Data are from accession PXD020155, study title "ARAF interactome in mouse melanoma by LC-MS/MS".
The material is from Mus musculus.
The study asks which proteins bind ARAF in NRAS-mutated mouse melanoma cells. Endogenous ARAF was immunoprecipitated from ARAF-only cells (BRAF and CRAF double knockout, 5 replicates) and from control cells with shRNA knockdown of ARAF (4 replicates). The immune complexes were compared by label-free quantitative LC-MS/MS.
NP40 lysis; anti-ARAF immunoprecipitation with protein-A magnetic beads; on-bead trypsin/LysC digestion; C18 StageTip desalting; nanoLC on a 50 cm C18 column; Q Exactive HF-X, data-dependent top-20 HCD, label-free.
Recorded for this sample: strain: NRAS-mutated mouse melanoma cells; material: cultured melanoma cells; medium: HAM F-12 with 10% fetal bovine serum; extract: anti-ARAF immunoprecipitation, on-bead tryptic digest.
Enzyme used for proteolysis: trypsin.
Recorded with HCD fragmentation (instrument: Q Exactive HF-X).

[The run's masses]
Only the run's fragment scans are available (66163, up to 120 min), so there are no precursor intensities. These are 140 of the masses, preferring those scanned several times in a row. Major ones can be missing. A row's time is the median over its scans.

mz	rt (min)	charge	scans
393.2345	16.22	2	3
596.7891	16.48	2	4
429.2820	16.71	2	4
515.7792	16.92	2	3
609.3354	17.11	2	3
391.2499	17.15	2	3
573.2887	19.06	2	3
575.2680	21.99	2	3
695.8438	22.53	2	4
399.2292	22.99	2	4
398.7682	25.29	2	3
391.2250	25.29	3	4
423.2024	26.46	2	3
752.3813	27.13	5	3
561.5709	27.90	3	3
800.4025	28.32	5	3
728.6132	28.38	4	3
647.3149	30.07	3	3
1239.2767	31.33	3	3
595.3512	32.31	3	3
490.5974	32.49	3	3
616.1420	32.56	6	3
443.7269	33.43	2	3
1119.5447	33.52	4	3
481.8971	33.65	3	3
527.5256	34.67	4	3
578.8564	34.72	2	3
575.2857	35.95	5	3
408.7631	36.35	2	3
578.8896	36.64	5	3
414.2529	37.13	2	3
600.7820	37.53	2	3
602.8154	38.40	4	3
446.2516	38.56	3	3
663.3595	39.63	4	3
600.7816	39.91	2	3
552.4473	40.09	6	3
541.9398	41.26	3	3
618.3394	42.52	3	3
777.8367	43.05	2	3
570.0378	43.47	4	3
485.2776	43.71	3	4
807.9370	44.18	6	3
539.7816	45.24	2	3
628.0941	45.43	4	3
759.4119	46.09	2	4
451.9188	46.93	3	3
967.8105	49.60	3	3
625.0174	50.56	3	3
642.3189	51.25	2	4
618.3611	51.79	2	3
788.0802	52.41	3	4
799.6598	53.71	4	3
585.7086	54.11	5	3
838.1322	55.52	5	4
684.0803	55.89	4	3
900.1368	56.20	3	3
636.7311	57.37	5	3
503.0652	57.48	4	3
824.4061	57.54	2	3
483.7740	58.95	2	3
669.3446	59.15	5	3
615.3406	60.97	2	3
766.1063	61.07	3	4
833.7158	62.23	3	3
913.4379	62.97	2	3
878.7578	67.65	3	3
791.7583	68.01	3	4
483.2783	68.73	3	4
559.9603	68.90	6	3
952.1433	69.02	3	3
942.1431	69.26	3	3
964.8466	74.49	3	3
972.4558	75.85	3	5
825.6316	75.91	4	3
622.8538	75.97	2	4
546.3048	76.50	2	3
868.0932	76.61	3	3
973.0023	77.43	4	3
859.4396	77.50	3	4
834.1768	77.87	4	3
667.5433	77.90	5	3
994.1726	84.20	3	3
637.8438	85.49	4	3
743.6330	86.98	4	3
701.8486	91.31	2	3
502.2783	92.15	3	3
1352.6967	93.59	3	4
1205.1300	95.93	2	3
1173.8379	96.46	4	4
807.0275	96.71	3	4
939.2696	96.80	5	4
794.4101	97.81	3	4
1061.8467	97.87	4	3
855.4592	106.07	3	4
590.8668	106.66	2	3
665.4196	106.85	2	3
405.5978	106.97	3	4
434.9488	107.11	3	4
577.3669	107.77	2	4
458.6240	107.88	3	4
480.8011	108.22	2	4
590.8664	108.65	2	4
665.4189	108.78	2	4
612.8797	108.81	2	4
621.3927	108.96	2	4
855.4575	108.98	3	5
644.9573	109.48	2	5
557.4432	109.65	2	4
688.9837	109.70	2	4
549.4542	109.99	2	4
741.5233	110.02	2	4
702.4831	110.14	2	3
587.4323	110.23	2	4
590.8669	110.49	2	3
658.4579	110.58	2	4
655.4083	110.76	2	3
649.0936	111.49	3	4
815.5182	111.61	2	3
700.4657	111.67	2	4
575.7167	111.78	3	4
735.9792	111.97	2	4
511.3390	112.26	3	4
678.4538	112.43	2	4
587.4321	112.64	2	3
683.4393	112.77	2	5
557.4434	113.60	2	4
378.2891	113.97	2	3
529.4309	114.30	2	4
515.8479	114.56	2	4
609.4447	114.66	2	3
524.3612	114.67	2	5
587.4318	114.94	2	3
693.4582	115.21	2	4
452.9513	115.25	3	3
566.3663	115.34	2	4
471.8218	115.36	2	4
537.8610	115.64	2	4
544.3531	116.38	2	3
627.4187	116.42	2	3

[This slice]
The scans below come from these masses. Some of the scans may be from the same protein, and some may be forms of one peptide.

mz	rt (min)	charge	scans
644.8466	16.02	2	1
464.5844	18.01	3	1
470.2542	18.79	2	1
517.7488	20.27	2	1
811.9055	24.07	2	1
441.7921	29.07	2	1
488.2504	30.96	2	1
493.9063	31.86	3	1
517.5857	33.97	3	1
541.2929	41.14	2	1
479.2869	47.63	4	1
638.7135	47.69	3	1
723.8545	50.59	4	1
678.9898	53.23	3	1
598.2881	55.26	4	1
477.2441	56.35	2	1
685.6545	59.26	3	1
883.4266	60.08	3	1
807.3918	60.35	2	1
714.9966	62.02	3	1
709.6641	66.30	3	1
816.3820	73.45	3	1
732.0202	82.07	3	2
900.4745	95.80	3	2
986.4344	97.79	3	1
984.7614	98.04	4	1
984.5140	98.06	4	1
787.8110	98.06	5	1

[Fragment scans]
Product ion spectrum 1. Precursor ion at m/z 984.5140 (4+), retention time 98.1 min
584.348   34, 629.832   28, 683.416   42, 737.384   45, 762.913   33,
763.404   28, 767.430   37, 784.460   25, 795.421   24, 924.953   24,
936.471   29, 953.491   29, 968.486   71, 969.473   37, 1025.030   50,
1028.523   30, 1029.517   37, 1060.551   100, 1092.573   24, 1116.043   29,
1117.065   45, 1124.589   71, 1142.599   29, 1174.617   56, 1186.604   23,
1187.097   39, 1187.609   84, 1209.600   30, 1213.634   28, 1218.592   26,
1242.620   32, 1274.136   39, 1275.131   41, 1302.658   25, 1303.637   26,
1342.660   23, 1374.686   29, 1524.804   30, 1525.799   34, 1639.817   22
First choice: SRGIGIVTFEQSIEAVQAISM(+15.99)FNGQLLFDRPMHVK - very likely, 90%
Protein: Heterogeneous nuclear ribonucleoprotein M (Hnrnpm, Q9D0E1)
Assignments: 767.43 (y6); 1029.52 (y8 +FD); 1142.60 (y9 +L); 924.95 (y15++); 968.49 (y16++ +S); 1025.03 (y17++ +I); 1060.55 (y18++ +A); 1124.59 (y19++ +Q); 1209.60 (y21++ +AV); 1274.14 (y22++ +E); 1174.62 (y31+++); 584.35 (b6); 683.42 (b7 +V); 784.46 (b8 +T); 936.47 (y16-CH4SO++); 1092.57 (y19-CH4SO++); 1116.04 (y19-NH3++); 629.83 (b12-NH3++)

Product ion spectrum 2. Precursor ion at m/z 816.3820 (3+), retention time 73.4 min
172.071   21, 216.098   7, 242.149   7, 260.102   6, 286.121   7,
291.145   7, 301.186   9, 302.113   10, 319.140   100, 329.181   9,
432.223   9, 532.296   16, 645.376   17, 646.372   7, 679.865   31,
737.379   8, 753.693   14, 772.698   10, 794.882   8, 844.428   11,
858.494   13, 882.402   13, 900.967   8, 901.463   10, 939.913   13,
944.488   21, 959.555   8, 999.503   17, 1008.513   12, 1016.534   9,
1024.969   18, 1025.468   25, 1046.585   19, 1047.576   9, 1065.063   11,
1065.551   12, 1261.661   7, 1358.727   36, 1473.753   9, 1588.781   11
First choice: MGPLGLDHMASSIERMGQTMER - toss-up, 60%
Protein: Heterogeneous nuclear ribonucleoprotein M (Hnrnpm, Q9D0E1), if the peptide is right
Assignments: 882.40 (y15++); 939.91 (y16++ +D); 1024.97 (y18++ +GL); 753.69 (y20+++ +PL); 772.70 (y21+++ +G); 286.12 (b3 +MGP); 1025.47 (y18++ 13C)

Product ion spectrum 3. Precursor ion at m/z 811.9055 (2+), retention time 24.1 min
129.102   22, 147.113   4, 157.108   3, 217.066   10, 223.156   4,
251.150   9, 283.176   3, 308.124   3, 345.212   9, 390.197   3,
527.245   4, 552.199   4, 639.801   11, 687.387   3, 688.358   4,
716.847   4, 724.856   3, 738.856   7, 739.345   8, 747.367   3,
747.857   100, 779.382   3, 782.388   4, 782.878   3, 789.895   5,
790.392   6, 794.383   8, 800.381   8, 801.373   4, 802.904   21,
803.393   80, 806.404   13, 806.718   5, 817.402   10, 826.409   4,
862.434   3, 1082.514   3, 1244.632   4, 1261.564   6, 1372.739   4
First choice: RGGNRFEPYSNPTK - very likely, 90%
Protein: Heterogeneous nuclear ribonucleoprotein M (Hnrnpm, Q9D0E1)
Assignments: 147.11 (y1 +K); 345.21 (y3 +PT); 806.40 (y7); 1082.51 (y9 +FE); 688.36 (b6); 817.40 (b7 +E); 639.80 (b11++); 738.86 (b13++ +PT); 129.10 (y1-H2O); 724.86 (y13-H2O++); 800.38 (b7-NH3); 1261.56 (b11-NH3); 802.90 (precursor-H2O++); 803.39 (precursor-NH3++)

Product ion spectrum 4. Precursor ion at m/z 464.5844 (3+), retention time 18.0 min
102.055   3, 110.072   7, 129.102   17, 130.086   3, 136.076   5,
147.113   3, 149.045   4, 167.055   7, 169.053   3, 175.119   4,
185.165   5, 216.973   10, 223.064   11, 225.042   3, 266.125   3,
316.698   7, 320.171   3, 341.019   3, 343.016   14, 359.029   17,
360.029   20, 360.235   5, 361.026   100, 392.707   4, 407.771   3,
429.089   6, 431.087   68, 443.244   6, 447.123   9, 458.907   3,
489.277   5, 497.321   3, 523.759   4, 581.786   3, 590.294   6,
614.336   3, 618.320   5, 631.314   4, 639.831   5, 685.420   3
First choice: LVRQYNEEGRK - very likely, 90%
Protein: Heterogeneous nuclear ribonucleoprotein U-like protein 1 (Hnrnpul1, Q8VDM6)
Assignments: 147.11 (y1 +K); 360.24 (y3 +GR); 489.28 (y4 +E); 618.32 (y5 +E); 590.29 (y9++); 639.83 (y10++ +V); 497.32 (b4); 129.10 (y1-H2O); 130.09 (y1-NH3); 581.79 (y9-NH3++); 631.31 (y10-NH3++); 185.17 (a2); 458.91 (precursor-NH3+++); 102.06 (Imm-E); 136.08 (Imm-Y)

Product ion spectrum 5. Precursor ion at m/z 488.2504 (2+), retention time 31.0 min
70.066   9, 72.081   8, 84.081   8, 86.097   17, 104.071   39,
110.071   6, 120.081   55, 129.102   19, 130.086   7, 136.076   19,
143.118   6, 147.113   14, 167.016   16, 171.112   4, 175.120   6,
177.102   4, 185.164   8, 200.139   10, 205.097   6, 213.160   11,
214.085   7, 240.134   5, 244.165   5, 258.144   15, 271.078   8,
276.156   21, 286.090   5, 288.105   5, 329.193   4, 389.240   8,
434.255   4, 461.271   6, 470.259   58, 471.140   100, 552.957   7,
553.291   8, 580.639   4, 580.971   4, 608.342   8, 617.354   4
First choice: FGYFGKEK - near certain, 99%
Protein: N-acylneuraminate cytidylyltransferase (Cmas, Q99KK2)
Assignments: 147.11 (y1 +K); 276.16 (y2 +E); 461.27 (y4 +GK); 608.34 (y5 +F); 205.10 (b2 +FG); 129.10 (y1-H2O); 130.09 (y1-NH3); 258.14 (y2-H2O); 177.10 (a2); 84.08 (Imm-K-NH3); 120.08 (Imm-F); 136.08 (Imm-Y)

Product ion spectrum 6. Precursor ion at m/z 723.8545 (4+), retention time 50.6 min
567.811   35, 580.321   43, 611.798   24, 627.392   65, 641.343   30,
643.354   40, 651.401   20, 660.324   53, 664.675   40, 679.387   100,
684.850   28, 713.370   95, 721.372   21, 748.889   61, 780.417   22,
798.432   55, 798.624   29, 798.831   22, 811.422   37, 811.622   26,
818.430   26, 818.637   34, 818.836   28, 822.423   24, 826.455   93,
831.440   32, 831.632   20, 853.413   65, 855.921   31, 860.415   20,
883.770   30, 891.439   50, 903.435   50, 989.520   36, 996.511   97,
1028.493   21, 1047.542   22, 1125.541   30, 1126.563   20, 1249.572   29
First choice: AIEMERGNFGGSFAGSFGGAGGHAPGVARK - very likely, 90%
Protein: Heterogeneous nuclear ribonucleoprotein M (Hnrnpm, Q9D0E1)
Assignments: 627.39 (y6); 567.81 (y13++); 641.34 (y14++ +F); 684.85 (y15++ +S); 713.37 (y16++ +G); 748.89 (y17++ +A); 822.42 (y18++ +F); 664.68 (y22+++); 860.42 (y27+++); 903.44 (y28+++ +E); 1249.57 (b12)

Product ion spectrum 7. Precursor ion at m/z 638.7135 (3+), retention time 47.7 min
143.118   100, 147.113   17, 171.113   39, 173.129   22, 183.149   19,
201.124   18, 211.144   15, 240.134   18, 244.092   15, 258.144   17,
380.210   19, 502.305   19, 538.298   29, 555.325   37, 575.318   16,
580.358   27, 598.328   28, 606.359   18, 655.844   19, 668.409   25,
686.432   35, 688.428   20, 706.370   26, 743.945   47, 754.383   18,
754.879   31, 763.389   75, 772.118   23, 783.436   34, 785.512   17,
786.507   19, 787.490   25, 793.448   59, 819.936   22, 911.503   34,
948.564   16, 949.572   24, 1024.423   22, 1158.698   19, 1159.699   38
First choice: GLEKPPHLAALVLARGGSK - very likely, 90%
Protein: N-acylneuraminate cytidylyltransferase (Cmas, Q99KK2)
Assignments: 147.11 (y1 +K); 743.95 (y15++); 171.11 (b2 +GL); 380.21 (b7++); 555.33 (b11-H2O++); 143.12 (a2)

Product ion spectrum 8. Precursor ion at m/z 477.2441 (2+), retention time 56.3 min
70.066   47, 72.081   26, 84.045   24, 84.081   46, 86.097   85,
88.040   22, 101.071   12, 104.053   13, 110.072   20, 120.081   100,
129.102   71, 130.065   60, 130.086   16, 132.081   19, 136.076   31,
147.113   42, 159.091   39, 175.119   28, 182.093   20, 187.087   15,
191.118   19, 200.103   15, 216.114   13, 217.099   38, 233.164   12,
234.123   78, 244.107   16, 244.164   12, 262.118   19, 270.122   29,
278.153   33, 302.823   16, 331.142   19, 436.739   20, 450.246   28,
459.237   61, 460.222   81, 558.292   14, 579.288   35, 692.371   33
First choice: NFLEFQR - very likely, 95%
Protein: Calcium uptake protein 1, mitochondrial (Micu1, Q8VCX5)
Assignments: 175.12 (y1 +R); 450.25 (y3 +FQ); 579.29 (y4 +E); 692.37 (y5 +L); 262.12 (b2 +NF); 244.11 (b2-H2O); 234.12 (a2); 84.05 (Imm-E-H2O); 86.10 (Imm-L/I); 101.07 (Imm-Q); 120.08 (Imm-F)

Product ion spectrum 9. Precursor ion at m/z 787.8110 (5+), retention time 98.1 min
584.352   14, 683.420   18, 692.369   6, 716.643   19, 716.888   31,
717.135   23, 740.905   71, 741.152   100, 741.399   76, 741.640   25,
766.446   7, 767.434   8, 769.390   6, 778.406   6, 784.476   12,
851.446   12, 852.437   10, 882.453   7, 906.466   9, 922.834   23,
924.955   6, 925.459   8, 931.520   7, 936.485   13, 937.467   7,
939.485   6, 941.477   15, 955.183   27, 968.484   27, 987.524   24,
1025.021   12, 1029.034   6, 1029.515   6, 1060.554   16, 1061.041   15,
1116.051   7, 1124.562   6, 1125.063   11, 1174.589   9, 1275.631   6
Same neutral mass as scan 1, at another charge and at about the same time. Recurring here: scan 1's b7, b8, y6, y8, y15++, y16++, y17++ and y18++.
First choice: SRGIGIVTFEQSIEAVQAISM(+15.99)FNGQLLFDRPMHVK - very likely, 90%
Protein: Heterogeneous nuclear ribonucleoprotein M (Hnrnpm, Q9D0E1)
Assignments: 767.43 (y6); 882.45 (y7 +D); 1029.52 (y8 +F); 692.37 (y11++ +QLL); 851.45 (y14++ +FNG); 924.96 (y15++ +M(+15.99)); 968.48 (y16++ +S); 1025.02 (y17++ +I); 1060.55 (y18++ +A); 1124.56 (y19++ +Q); 1174.59 (y31+++); 584.35 (b6); 683.42 (b7 +V); 784.48 (b8 +T); 931.52 (b9 +F); 769.39 (y13-NH3++); 936.49 (y16-CH4SO++); 1116.05 (y19-NH3++); 766.45 (b8-H2O); 925.46 (y15++ 13C); 1125.06 (y19++ 13C)

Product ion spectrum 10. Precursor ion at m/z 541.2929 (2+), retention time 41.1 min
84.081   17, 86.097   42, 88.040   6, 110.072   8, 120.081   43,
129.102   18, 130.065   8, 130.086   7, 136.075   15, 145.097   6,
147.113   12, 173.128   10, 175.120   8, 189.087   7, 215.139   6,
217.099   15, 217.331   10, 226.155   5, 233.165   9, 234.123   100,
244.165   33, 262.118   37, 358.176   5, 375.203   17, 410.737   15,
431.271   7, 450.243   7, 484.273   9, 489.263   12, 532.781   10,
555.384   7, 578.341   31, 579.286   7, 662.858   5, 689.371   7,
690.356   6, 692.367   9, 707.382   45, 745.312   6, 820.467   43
Against scan 8, the neutral mass is about 128.10 Da heavier. The peaks in common include scan 8's b2. Shifted by that mass: scan 8's y3 to 578.34 (y4 here), y4 to 707.38 (y5 here), y5 to 820.47 (y6 here).
First choice: NFLEFQRK - near certain, 99%
Protein: Calcium uptake protein 1, mitochondrial (Micu1, Q8VCX5)
Assignments: 147.11 (y1 +K); 431.27 (y3 +QR); 578.34 (y4 +F); 707.38 (y5 +E); 820.47 (y6 +L); 410.74 (y6++); 484.27 (y7++ +F); 262.12 (b2 +NF); 375.20 (b3 +L); 129.10 (y1-H2O); 130.09 (y1-NH3); 689.37 (y5-H2O); 690.36 (y5-NH3); 358.18 (b3-NH3); 234.12 (a2); 532.78 (precursor-NH3++); 84.08 (Imm-K-NH3); 86.10 (Imm-L/I); 120.08 (Imm-F)

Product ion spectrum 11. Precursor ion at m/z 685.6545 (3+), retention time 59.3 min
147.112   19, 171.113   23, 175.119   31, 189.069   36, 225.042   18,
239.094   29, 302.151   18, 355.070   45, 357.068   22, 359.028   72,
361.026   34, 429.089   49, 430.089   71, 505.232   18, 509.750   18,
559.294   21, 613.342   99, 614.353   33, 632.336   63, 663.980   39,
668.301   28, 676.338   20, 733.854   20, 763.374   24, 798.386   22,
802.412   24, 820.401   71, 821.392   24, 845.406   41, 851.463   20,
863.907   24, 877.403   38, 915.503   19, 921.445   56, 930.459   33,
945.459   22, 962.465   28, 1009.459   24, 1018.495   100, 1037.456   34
First choice: MGLSM(+15.99)DRMVPTGMGASLER - toss-up, 50%; MGLSMDRM(+15.99)VPTGMGASLER - toss-up, 45%
Protein: Heterogeneous nuclear ribonucleoprotein M (Hnrnpm, Q9D0E1)
Assignments (top candidate): 175.12 (y1 +R); 632.34 (y6); 763.37 (y7 +M); 820.40 (y8 +G); 921.45 (y9 +T); 1018.50 (y10 +P); 509.75 (y10++); 877.40 (y16++); 962.47 (y18++ +GL); 189.07 (b2 +MG); 302.15 (b3 +L); 1037.46 (b9); 845.41 (y16-CH4SO++); 930.46 (y18-CH4SO++); 1009.46 (a9)

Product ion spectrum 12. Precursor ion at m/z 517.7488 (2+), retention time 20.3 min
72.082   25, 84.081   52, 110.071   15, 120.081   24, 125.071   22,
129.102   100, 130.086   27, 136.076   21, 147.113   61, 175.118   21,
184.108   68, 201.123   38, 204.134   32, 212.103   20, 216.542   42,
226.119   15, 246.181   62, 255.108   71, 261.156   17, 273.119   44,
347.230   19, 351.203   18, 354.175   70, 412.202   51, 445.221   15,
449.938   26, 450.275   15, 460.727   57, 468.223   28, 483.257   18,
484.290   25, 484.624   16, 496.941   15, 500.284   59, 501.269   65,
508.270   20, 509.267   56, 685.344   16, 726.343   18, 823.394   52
First choice: NPPGASSYNK - near certain, 99%
Protein: Heterogeneous nuclear ribonucleoprotein U-like protein 1 (Hnrnpul1, Q8VDM6)
Assignments: 147.11 (y1 +K); 261.16 (y2 +N); 726.34 (y7); 823.39 (y8 +P); 412.20 (y8++); 460.73 (y9++ +P); 212.10 (b2 +NP); 129.10 (y1-H2O); 130.09 (y1-NH3); 184.11 (a2); 226.12 (internal PGA); 84.08 (Imm-K-NH3); 136.08 (Imm-Y)

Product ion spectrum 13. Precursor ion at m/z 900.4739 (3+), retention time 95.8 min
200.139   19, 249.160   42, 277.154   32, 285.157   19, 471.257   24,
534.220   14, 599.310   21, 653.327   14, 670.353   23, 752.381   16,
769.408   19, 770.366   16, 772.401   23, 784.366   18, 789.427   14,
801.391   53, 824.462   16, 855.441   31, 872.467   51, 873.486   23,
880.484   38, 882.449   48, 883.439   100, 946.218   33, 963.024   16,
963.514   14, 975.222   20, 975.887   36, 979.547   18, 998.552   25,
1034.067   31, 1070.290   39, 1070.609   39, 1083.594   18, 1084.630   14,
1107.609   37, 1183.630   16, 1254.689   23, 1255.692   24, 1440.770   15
First choice: GFEEAVAAGAKEVSVFGAVSELFTRK - very likely, 90%
Protein: Hydroxymethylglutaryl-CoA lyase, mitochondrial (Hmgcl, P38060)
Assignments: 880.48 (y7); 979.55 (y8 +V); 1107.61 (y10 +GA); 1254.69 (y11 +F); 1440.77 (y13 +SV); 963.02 (y18++); 998.55 (y19++ +A); 1034.07 (y20++ +A); 1083.59 (y21++ +V); 1183.63 (y23++ +EA); 789.43 (y23+++); 534.22 (b5); 1255.69 (y11 13C)

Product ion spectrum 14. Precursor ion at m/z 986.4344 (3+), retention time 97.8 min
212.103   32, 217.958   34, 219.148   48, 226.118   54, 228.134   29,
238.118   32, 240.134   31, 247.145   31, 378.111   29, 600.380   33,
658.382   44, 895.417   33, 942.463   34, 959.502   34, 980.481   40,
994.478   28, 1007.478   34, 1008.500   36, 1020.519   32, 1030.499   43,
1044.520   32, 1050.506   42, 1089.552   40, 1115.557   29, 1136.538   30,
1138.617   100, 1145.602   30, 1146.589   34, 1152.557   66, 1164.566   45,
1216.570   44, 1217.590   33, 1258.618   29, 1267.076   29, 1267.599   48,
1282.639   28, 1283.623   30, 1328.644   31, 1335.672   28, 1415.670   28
First choice: unknown

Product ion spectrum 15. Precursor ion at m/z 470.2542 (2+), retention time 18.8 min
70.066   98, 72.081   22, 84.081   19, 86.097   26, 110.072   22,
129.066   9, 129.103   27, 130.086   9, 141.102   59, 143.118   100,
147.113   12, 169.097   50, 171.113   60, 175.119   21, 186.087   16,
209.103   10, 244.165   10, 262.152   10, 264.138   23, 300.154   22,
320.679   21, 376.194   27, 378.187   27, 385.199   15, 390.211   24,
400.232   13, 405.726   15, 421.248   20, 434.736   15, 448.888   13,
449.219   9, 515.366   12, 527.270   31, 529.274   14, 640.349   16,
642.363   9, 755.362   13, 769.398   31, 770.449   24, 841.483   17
First choice: AVELHQSR - near certain, 99%
Protein: Constitutive coactivator of PPAR-gamma-like protein 2 (Fam120c, Q8C3F2)
Assignments: 175.12 (y1 +R); 262.15 (y2 +S); 390.21 (y3 +Q); 527.27 (y4 +H); 264.14 (y4++); 640.35 (y5 +L); 320.68 (y5++); 769.40 (y6 +E); 385.20 (y6++); 434.74 (y7++ +V); 171.11 (b2 +AV); 300.15 (b3 +E); 376.19 (y6-H2O++); 143.12 (a2); 72.08 (Imm-V); 86.10 (Imm-L/I); 110.07 (Imm-H)

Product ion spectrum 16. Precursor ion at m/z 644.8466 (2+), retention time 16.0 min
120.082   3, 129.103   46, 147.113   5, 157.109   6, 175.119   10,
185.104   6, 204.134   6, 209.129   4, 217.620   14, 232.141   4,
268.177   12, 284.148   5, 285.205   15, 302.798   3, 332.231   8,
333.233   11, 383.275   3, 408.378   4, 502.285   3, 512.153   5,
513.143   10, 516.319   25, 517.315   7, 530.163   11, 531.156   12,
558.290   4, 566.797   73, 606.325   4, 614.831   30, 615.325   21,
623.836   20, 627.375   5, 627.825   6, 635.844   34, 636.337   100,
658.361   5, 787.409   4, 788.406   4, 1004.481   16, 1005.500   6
First choice: unidentified

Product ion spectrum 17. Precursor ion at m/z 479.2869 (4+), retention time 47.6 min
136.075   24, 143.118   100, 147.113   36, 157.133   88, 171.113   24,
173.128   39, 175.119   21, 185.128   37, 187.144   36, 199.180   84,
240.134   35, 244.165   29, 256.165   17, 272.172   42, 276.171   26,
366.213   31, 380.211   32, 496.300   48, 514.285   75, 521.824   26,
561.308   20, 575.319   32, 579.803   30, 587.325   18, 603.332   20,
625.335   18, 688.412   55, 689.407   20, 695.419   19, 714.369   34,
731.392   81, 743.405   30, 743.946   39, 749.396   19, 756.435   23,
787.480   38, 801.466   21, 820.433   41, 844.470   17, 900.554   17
The same neutral mass as scan 7, at another charge and at about the same time. The peaks in common include scan 7's b2, b7++, y1 and y15++.
First choice: GLEKPPHLAALVLARGGSK - near certain, 99%
Protein: N-acylneuraminate cytidylyltransferase (Cmas, Q99KK2)
Assignments: 147.11 (y1 +K); 688.41 (y7); 787.48 (y8 +V); 900.55 (y9 +L); 521.82 (y11++ +AA); 695.42 (y14++ +PHL); 743.95 (y15++ +P); 496.30 (y15+++); 171.11 (b2 +GL); 380.21 (b7++); 143.12 (a2); 256.17 (internal LAA)

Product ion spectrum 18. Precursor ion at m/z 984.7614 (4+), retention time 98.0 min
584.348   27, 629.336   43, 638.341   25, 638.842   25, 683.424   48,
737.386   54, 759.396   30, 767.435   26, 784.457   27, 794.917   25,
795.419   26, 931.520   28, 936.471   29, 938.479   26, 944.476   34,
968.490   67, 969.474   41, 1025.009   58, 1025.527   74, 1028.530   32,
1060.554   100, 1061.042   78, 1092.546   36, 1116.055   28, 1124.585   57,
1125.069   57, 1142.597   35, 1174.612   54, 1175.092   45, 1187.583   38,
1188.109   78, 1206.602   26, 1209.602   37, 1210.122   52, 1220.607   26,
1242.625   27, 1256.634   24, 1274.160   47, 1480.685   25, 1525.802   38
Compared with scan 1, the neutral mass is about 0.99 Da heavier. Shared peaks include scan 1's b6, b7, b8, y6 and y9. Shifted by that mass, divided by the ion's charge: scan 1's y17++ to 1025.53, y18++ to 1061.04, y19++ to 1125.07.
First choice: SRGIGIVTFEQSIEAVQAISM(+15.99)FN(+0.98)GQLLFDRPMHVK - toss-up, 55%; SRGIGIVTFEQSIEAVQ(+0.98)AISM(+15.99)FNGQLLFDRPMHVK - long shot, 15%; SRGIGIVTFEQSIEAVQAISM(+15.99)FNGQLLFDRPMHVK isolated at M+1 - long shot, 10%
Protein: Heterogeneous nuclear ribonucleoprotein M (Hnrnpm, Q9D0E1), if the peptide is right
Assignments (top candidate): 767.44 (y6); 1142.60 (y9 +LFD); 1025.53 (y17++); 1061.04 (y18++ +A); 1125.07 (y19++ +Q); 1174.61 (y20++ +V); 1210.12 (y21++ +A); 584.35 (b6); 683.42 (b7 +V); 784.46 (b8 +T); 931.52 (b9 +F); 638.34 (b12++ +EQS); 759.40 (b14++ +IE); 794.92 (b15++ +A); 1124.59 (y9-H2O); 1116.06 (y19-H2O++); 629.34 (b12-H2O++); 638.84 (b12++ 13C); 795.42 (b15++ 13C)

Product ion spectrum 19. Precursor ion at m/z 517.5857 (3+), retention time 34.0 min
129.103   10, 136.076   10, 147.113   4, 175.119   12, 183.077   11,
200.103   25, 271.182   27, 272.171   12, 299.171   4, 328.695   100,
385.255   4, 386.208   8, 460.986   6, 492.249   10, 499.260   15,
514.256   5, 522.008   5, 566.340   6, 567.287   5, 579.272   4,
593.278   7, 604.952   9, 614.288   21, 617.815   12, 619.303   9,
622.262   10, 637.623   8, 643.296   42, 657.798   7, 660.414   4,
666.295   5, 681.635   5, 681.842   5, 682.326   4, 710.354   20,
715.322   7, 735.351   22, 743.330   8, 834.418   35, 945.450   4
First choice: MGQTMERIGSGVER - very likely, 90%
Protein: Heterogeneous nuclear ribonucleoprotein M (Hnrnpm, Q9D0E1)
Assignments: 175.12 (y1 +R); 567.29 (y10++); 617.82 (y11++ +T); 681.84 (y12++ +Q); 710.35 (y13++ +G)

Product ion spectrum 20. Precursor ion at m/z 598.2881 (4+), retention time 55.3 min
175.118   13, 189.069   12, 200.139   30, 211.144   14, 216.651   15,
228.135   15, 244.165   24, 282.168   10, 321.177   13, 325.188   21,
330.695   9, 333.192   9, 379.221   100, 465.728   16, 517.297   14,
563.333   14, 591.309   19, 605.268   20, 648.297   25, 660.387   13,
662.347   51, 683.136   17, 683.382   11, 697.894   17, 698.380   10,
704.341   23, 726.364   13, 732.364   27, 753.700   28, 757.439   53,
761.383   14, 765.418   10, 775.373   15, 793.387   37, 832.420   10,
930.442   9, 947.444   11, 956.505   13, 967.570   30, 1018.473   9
First choice: MGSSIERM(+15.99)GPLGLDHMASSIER - very likely, 85%; M(+15.99)GSSIERMGPLGLDHMASSIER - long shot, 5%
Protein: Heterogeneous nuclear ribonucleoprotein M (Hnrnpm, Q9D0E1)
Assignments (top candidate): 175.12 (y1 +R); 591.31 (y5); 662.35 (y6 +A); 793.39 (y7 +M); 930.44 (y8 +H); 465.73 (y8++); 753.70 (y21+++); 189.07 (b2 +MG); 775.37 (y7-H2O)
Probably co-isolated: NLPLPPPPPPR (2+, m/z 597.85): 228.14 (b2); 325.19 (b3); 563.33 (y5); 660.39 (y6); 757.44 (y7); 967.57 (y9)

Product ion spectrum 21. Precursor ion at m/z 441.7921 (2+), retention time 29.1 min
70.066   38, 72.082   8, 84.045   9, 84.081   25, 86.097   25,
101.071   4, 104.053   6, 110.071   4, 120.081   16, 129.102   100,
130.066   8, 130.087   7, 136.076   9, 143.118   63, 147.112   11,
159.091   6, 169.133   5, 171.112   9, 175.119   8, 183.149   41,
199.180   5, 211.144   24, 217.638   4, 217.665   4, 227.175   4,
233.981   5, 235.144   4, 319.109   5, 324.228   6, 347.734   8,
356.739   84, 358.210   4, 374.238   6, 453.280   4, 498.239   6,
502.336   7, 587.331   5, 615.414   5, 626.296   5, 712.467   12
First choice: GIPLKNIK - near certain, 99%
Protein: N-acylneuraminate cytidylyltransferase (Cmas, Q99KK2)
Assignments: 147.11 (y1 +K); 374.24 (y3 +NI); 502.34 (y4 +K); 615.41 (y5 +L); 712.47 (y6 +P); 356.74 (y6++); 171.11 (b2 +GI); 129.10 (y1-H2O); 130.09 (y1-NH3); 143.12 (a2); 183.15 (internal IP-CO); 211.14 (internal IP); 324.23 (internal IPL); 453.28 (internal PLKN); 70.07 (Imm-P); 84.08 (Imm-K-NH3); 86.10 (Imm-L/I)

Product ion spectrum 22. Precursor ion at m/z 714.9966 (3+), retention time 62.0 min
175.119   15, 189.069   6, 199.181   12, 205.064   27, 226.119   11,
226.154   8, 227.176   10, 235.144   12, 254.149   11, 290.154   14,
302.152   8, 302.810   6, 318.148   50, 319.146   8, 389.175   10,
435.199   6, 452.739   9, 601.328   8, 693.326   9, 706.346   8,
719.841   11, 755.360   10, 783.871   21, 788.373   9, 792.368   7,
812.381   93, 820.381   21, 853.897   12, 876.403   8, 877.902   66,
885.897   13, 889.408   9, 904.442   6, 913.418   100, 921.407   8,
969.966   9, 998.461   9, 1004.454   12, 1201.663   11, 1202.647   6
First choice: M(+15.99)GLAMGGAGGASFDRAIEMER - near certain, 99%
Protein: Heterogeneous nuclear ribonucleoprotein M (Hnrnpm, Q9D0E1)
Assignments: 175.12 (y1 +R); 435.20 (y3 +ME); 452.74 (y7++); 719.84 (y13++); 755.36 (y14++ +A); 783.87 (y15++ +G); 812.38 (y16++ +G); 877.90 (y17++ +M); 913.42 (y18++ +A); 969.97 (y19++ +L); 205.06 (b2 +M(+15.99)G); 318.15 (b3 +L); 254.15 (b3-CH4SO); 290.15 (a3); 189.07 (internal MG)

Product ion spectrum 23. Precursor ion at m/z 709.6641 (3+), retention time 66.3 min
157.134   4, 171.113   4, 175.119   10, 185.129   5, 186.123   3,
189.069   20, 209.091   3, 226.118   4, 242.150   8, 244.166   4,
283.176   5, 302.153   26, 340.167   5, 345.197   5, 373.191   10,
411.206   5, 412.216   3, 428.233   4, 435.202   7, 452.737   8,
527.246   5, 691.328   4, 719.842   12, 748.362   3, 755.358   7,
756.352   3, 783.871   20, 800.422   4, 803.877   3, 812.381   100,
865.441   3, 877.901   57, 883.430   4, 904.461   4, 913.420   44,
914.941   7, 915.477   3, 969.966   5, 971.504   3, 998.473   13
Relative to scan 22, the neutral mass is about 16.00 Da lighter. The peaks in common include scan 22's y7++, y13++, y14++, y15++, y16++, y17++, y18++ and y19++. Shifted by that mass: scan 22's b2 to 189.07, b3 to 302.15.
First choice: MGLAMGGAGGASFDRAIEMER - near certain, 99%
Protein: Heterogeneous nuclear ribonucleoprotein M (Hnrnpm, Q9D0E1)
Assignments: 175.12 (y1 +R); 435.20 (y3 +ME); 748.36 (y6 +AIE); 904.46 (y7 +R); 452.74 (y7++); 691.33 (y12++); 719.84 (y13++ +G); 755.36 (y14++ +A); 783.87 (y15++ +G); 812.38 (y16++ +G); 877.90 (y17++ +M); 913.42 (y18++ +A); 969.97 (y19++ +L); 998.47 (y20++ +G); 189.07 (b2 +MG); 302.15 (b3 +L); 373.19 (b4 +A); 345.20 (a4); 157.13 (internal LA-CO); 171.11 (internal GL); 185.13 (internal LA); 242.15 (internal GLA)

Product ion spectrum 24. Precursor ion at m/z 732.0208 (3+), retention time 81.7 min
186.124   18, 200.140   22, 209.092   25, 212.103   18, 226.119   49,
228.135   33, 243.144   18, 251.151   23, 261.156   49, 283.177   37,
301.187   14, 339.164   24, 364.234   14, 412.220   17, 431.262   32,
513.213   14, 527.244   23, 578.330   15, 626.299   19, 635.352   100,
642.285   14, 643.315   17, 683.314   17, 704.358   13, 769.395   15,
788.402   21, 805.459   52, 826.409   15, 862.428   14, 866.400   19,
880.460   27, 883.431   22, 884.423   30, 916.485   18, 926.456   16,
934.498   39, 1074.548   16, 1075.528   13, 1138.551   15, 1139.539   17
First choice: GIGMGNLGPAGMGM(+15.99)EGIGFGINK - likely, 75%; GIGMGNLGPAGM(+15.99)GMEGIGFGINK - long shot, 10%
Protein: Heterogeneous nuclear ribonucleoprotein M (Hnrnpm, Q9D0E1)
Assignments (top candidate): 261.16 (y2 +NK); 431.26 (y4 +GI); 578.33 (y5 +F); 635.35 (y6 +G); 805.46 (y8 +GI); 934.50 (y9 +E); 1138.55 (y11 +GM(+15.99)); 228.14 (b3 +GIG); 243.14 (y2-H2O); 916.49 (y9-H2O); 513.21 (b6-NH3); 626.30 (b7-NH3); 683.31 (b8-NH3); 200.14 (a3); 226.12 (internal GPA)

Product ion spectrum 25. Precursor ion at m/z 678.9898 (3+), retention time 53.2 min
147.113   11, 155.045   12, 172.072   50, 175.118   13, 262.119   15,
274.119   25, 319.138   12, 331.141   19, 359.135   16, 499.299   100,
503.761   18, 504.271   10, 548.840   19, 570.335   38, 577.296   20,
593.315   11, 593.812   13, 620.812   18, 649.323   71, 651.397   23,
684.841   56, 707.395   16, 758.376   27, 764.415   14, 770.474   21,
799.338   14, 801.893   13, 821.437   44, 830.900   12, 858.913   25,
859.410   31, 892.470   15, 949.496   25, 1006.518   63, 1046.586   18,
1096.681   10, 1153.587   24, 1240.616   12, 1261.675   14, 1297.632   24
First choice: GNFGGSFAGSFGGAGGHAPGVAR - near certain, 99%
Protein: Heterogeneous nuclear ribonucleoprotein M (Hnrnpm, Q9D0E1)
Assignments: 175.12 (y1 +R); 499.30 (y5); 570.34 (y6 +A); 707.40 (y7 +H); 764.42 (y8 +G); 821.44 (y9 +G); 892.47 (y10 +A); 949.50 (y11 +G); 1006.52 (y12 +G); 503.76 (y12++); 1153.59 (y13 +F); 577.30 (y13++); 1240.62 (y14 +S); 620.81 (y14++); 1297.63 (y15 +G); 649.32 (y15++); 684.84 (y16++ +A); 758.38 (y17++ +F); 801.89 (y18++ +S); 858.91 (y20++ +GG); 172.07 (b2 +GN); 319.14 (b3 +F); 155.05 (b2-NH3); 359.14 (b4-NH3); 262.12 (internal NF); 859.41 (y20++ 13C)

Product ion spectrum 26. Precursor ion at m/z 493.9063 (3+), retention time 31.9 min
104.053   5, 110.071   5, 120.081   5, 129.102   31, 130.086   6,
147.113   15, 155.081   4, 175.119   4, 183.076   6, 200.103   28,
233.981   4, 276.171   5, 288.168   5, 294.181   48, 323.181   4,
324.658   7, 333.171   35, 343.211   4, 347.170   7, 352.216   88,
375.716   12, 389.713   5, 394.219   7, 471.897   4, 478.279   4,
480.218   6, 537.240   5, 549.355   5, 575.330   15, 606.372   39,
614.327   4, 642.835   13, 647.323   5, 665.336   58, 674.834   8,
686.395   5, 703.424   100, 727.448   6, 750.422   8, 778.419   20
First choice: MGLERM(+15.99)GANSLER - toss-up, 55%
Protein: Heterogeneous nuclear ribonucleoprotein M (Hnrnpm, Q9D0E1), if the peptide is right
Assignments: 175.12 (y1 +R); 674.83 (y12++); 642.84 (y12-CH4SO++); 104.05 (Imm-M)
Probably co-isolated: KGHAVGDIPGVRFK (3+, m/z 494.28): 147.11 (y1); 294.18 (y2); 323.18 (b3); 394.22 (b4); 549.36 (y4); 606.37 (y5); 665.34 (b7); 703.42 (y6); 778.42 (b8)

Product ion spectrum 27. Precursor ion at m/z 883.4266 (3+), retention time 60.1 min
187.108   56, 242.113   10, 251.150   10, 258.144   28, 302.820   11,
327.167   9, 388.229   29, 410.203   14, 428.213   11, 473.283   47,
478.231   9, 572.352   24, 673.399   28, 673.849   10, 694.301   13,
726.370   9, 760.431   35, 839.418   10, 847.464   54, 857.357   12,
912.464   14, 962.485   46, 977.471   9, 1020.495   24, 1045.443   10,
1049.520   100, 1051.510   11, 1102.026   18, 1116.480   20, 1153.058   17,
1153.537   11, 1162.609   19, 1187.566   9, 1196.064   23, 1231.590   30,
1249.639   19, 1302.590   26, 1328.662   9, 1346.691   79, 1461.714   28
First choice: SVASTYSEFSKDPSLSDSSTVGLQR - near certain, 99%
Protein: Protein regulator of cytokinesis 1 (Prc1, G3UWQ7)
Assignments: 473.28 (y4); 572.35 (y5 +V); 673.40 (y6 +T); 760.43 (y7 +S); 847.46 (y8 +S); 962.49 (y9 +D); 1049.52 (y10 +S); 1162.61 (y11 +L); 1249.64 (y12 +S); 1346.69 (y13 +P); 673.85 (y13++); 1461.71 (y14 +D); 912.46 (y17++ +FSK); 1020.50 (y19++ +SE); 1102.03 (y20++ +Y); 1196.06 (y22++ +ST); 1231.59 (y23++ +A); 187.11 (b2 +SV); 258.14 (b3 +A); 1187.57 (b11); 1302.59 (b12 +D); 327.17 (b4-H2O); 428.21 (b5-H2O); 478.23 (internal FSKD)

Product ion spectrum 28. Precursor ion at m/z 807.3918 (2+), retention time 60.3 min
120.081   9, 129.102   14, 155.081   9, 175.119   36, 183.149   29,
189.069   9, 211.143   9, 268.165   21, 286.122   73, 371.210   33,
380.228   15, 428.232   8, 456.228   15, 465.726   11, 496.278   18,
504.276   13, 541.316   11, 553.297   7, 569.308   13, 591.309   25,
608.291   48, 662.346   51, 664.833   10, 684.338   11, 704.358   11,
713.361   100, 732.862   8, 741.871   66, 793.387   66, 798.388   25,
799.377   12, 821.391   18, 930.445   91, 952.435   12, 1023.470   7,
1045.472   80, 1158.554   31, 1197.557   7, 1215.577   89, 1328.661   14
Relative to scan 20, the neutral mass is about 776.35 Da lighter. The peaks in common include scan 20's b2, y1, y5, y6, y7, y8 and y8++.
First choice: MGPLGLDHMASSIER - near certain, 99%
Protein: Heterogeneous nuclear ribonucleoprotein M (Hnrnpm, Q9D0E1)
Assignments: 175.12 (y1 +R); 504.28 (y4 +SIE); 591.31 (y5 +S); 662.35 (y6 +A); 793.39 (y7 +M); 930.45 (y8 +H); 465.73 (y8++); 1045.47 (y9 +D); 1158.55 (y10 +L); 1215.58 (y11 +G); 608.29 (y11++); 1328.66 (y12 +L); 664.83 (y12++); 713.36 (y13++ +P); 741.87 (y14++ +G); 189.07 (b2 +MG); 286.12 (b3 +P); 456.23 (b5 +LG); 569.31 (b6 +L); 684.34 (b7 +D); 821.39 (b8 +H); 952.44 (b9 +M); 1023.47 (b10 +A); 704.36 (y13-H2O++); 732.86 (y14-H2O++); 428.23 (a5); 541.32 (a6); 798.39 (precursor-H2O++); 155.08 (internal GP); 183.15 (internal PL-CO); 211.14 (internal PL); 268.17 (internal GPL); 496.28 (internal PLGLD)

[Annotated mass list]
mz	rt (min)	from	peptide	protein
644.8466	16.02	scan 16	unassigned	-
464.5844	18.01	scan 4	LVRQYNEEGRK	Hnrnpul1
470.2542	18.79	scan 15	AVELHQSR	Fam120c
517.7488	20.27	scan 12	NPPGASSYNK	Hnrnpul1
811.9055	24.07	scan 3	RGGNRFEPYSNPTK	Hnrnpm
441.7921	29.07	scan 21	GIPLKNIK	Cmas
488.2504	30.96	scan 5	FGYFGKEK	Cmas
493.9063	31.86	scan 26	MGLERM(+15.99)GANSLER (uncertain)	Hnrnpm, if the peptide is right
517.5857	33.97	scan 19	MGQTMERIGSGVER	Hnrnpm
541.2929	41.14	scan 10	NFLEFQRK	Micu1
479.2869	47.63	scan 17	GLEKPPHLAALVLARGGSK	Cmas
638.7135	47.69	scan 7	GLEKPPHLAALVLARGGSK	Cmas
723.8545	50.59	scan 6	AIEMERGNFGGSFAGSFGGAGGHAPGVARK	Hnrnpm
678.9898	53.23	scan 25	GNFGGSFAGSFGGAGGHAPGVAR	Hnrnpm
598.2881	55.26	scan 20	MGSSIERM(+15.99)GPLGLDHMASSIER (site uncertain)	Hnrnpm
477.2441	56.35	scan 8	NFLEFQR	Micu1
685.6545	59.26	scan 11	MGLSM(+15.99)DRMVPTGMGASLER (site uncertain)	Hnrnpm
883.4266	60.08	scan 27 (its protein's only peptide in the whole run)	SVASTYSEFSKDPSLSDSSTVGLQR	Prc1 (rests on one peptide)
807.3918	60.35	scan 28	MGPLGLDHMASSIER	Hnrnpm
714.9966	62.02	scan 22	M(+15.99)GLAMGGAGGASFDRAIEMER	Hnrnpm
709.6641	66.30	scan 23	MGLAMGGAGGASFDRAIEMER	Hnrnpm
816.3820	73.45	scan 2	MGPLGLDHMASSIERMGQTMER (uncertain)	Hnrnpm, if the peptide is right
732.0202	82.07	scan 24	GIGMGNLGPAGMGM(+15.99)EGIGFGINK (site uncertain)	Hnrnpm
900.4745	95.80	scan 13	GFEEAVAAGAKEVSVFGAVSELFTRK	Hmgcl
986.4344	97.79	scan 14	unassigned	-
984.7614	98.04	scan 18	SRGIGIVTFEQSIEAVQAISM(+15.99)FN(+0.98)GQLLFDRPMHVK (uncertain)	Hnrnpm, if the peptide is right
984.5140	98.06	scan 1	SRGIGIVTFEQSIEAVQAISM(+15.99)FNGQLLFDRPMHVK	Hnrnpm
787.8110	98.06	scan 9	SRGIGIVTFEQSIEAVQAISM(+15.99)FNGQLLFDRPMHVK	Hnrnpm

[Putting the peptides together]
- Scans 1, 3, 6, 9, 11, 19, 20, 22, 23, 24, 25 and 28: 10 peptides of Heterogeneous nuclear ribonucleoprotein M (Hnrnpm, Q9D0E1). These scans cover residues 55-68, 242-276, 322-344, 449-484, 524-542 and 606-650 of its 729 residues. Scans 2, 18 and 26 may belong here too.
- Scans 4 and 12: 2 peptides of Heterogeneous nuclear ribonucleoprotein U-like protein 1 (Hnrnpul1, Q8VDM6). These scans cover residues 591-601 and 725-734 of its 859 residues.
- Scans 5, 7, 17 and 21: 3 peptides of N-acylneuraminate cytidylyltransferase (Cmas, Q99KK2). These scans cover residues 36-62 and 262-269 of its 432 residues.
- Scans 8 and 10: 2 peptides of Calcium uptake protein 1, mitochondrial (Micu1, Q8VCX5). These scans cover residues 297-304 of its 477 residues.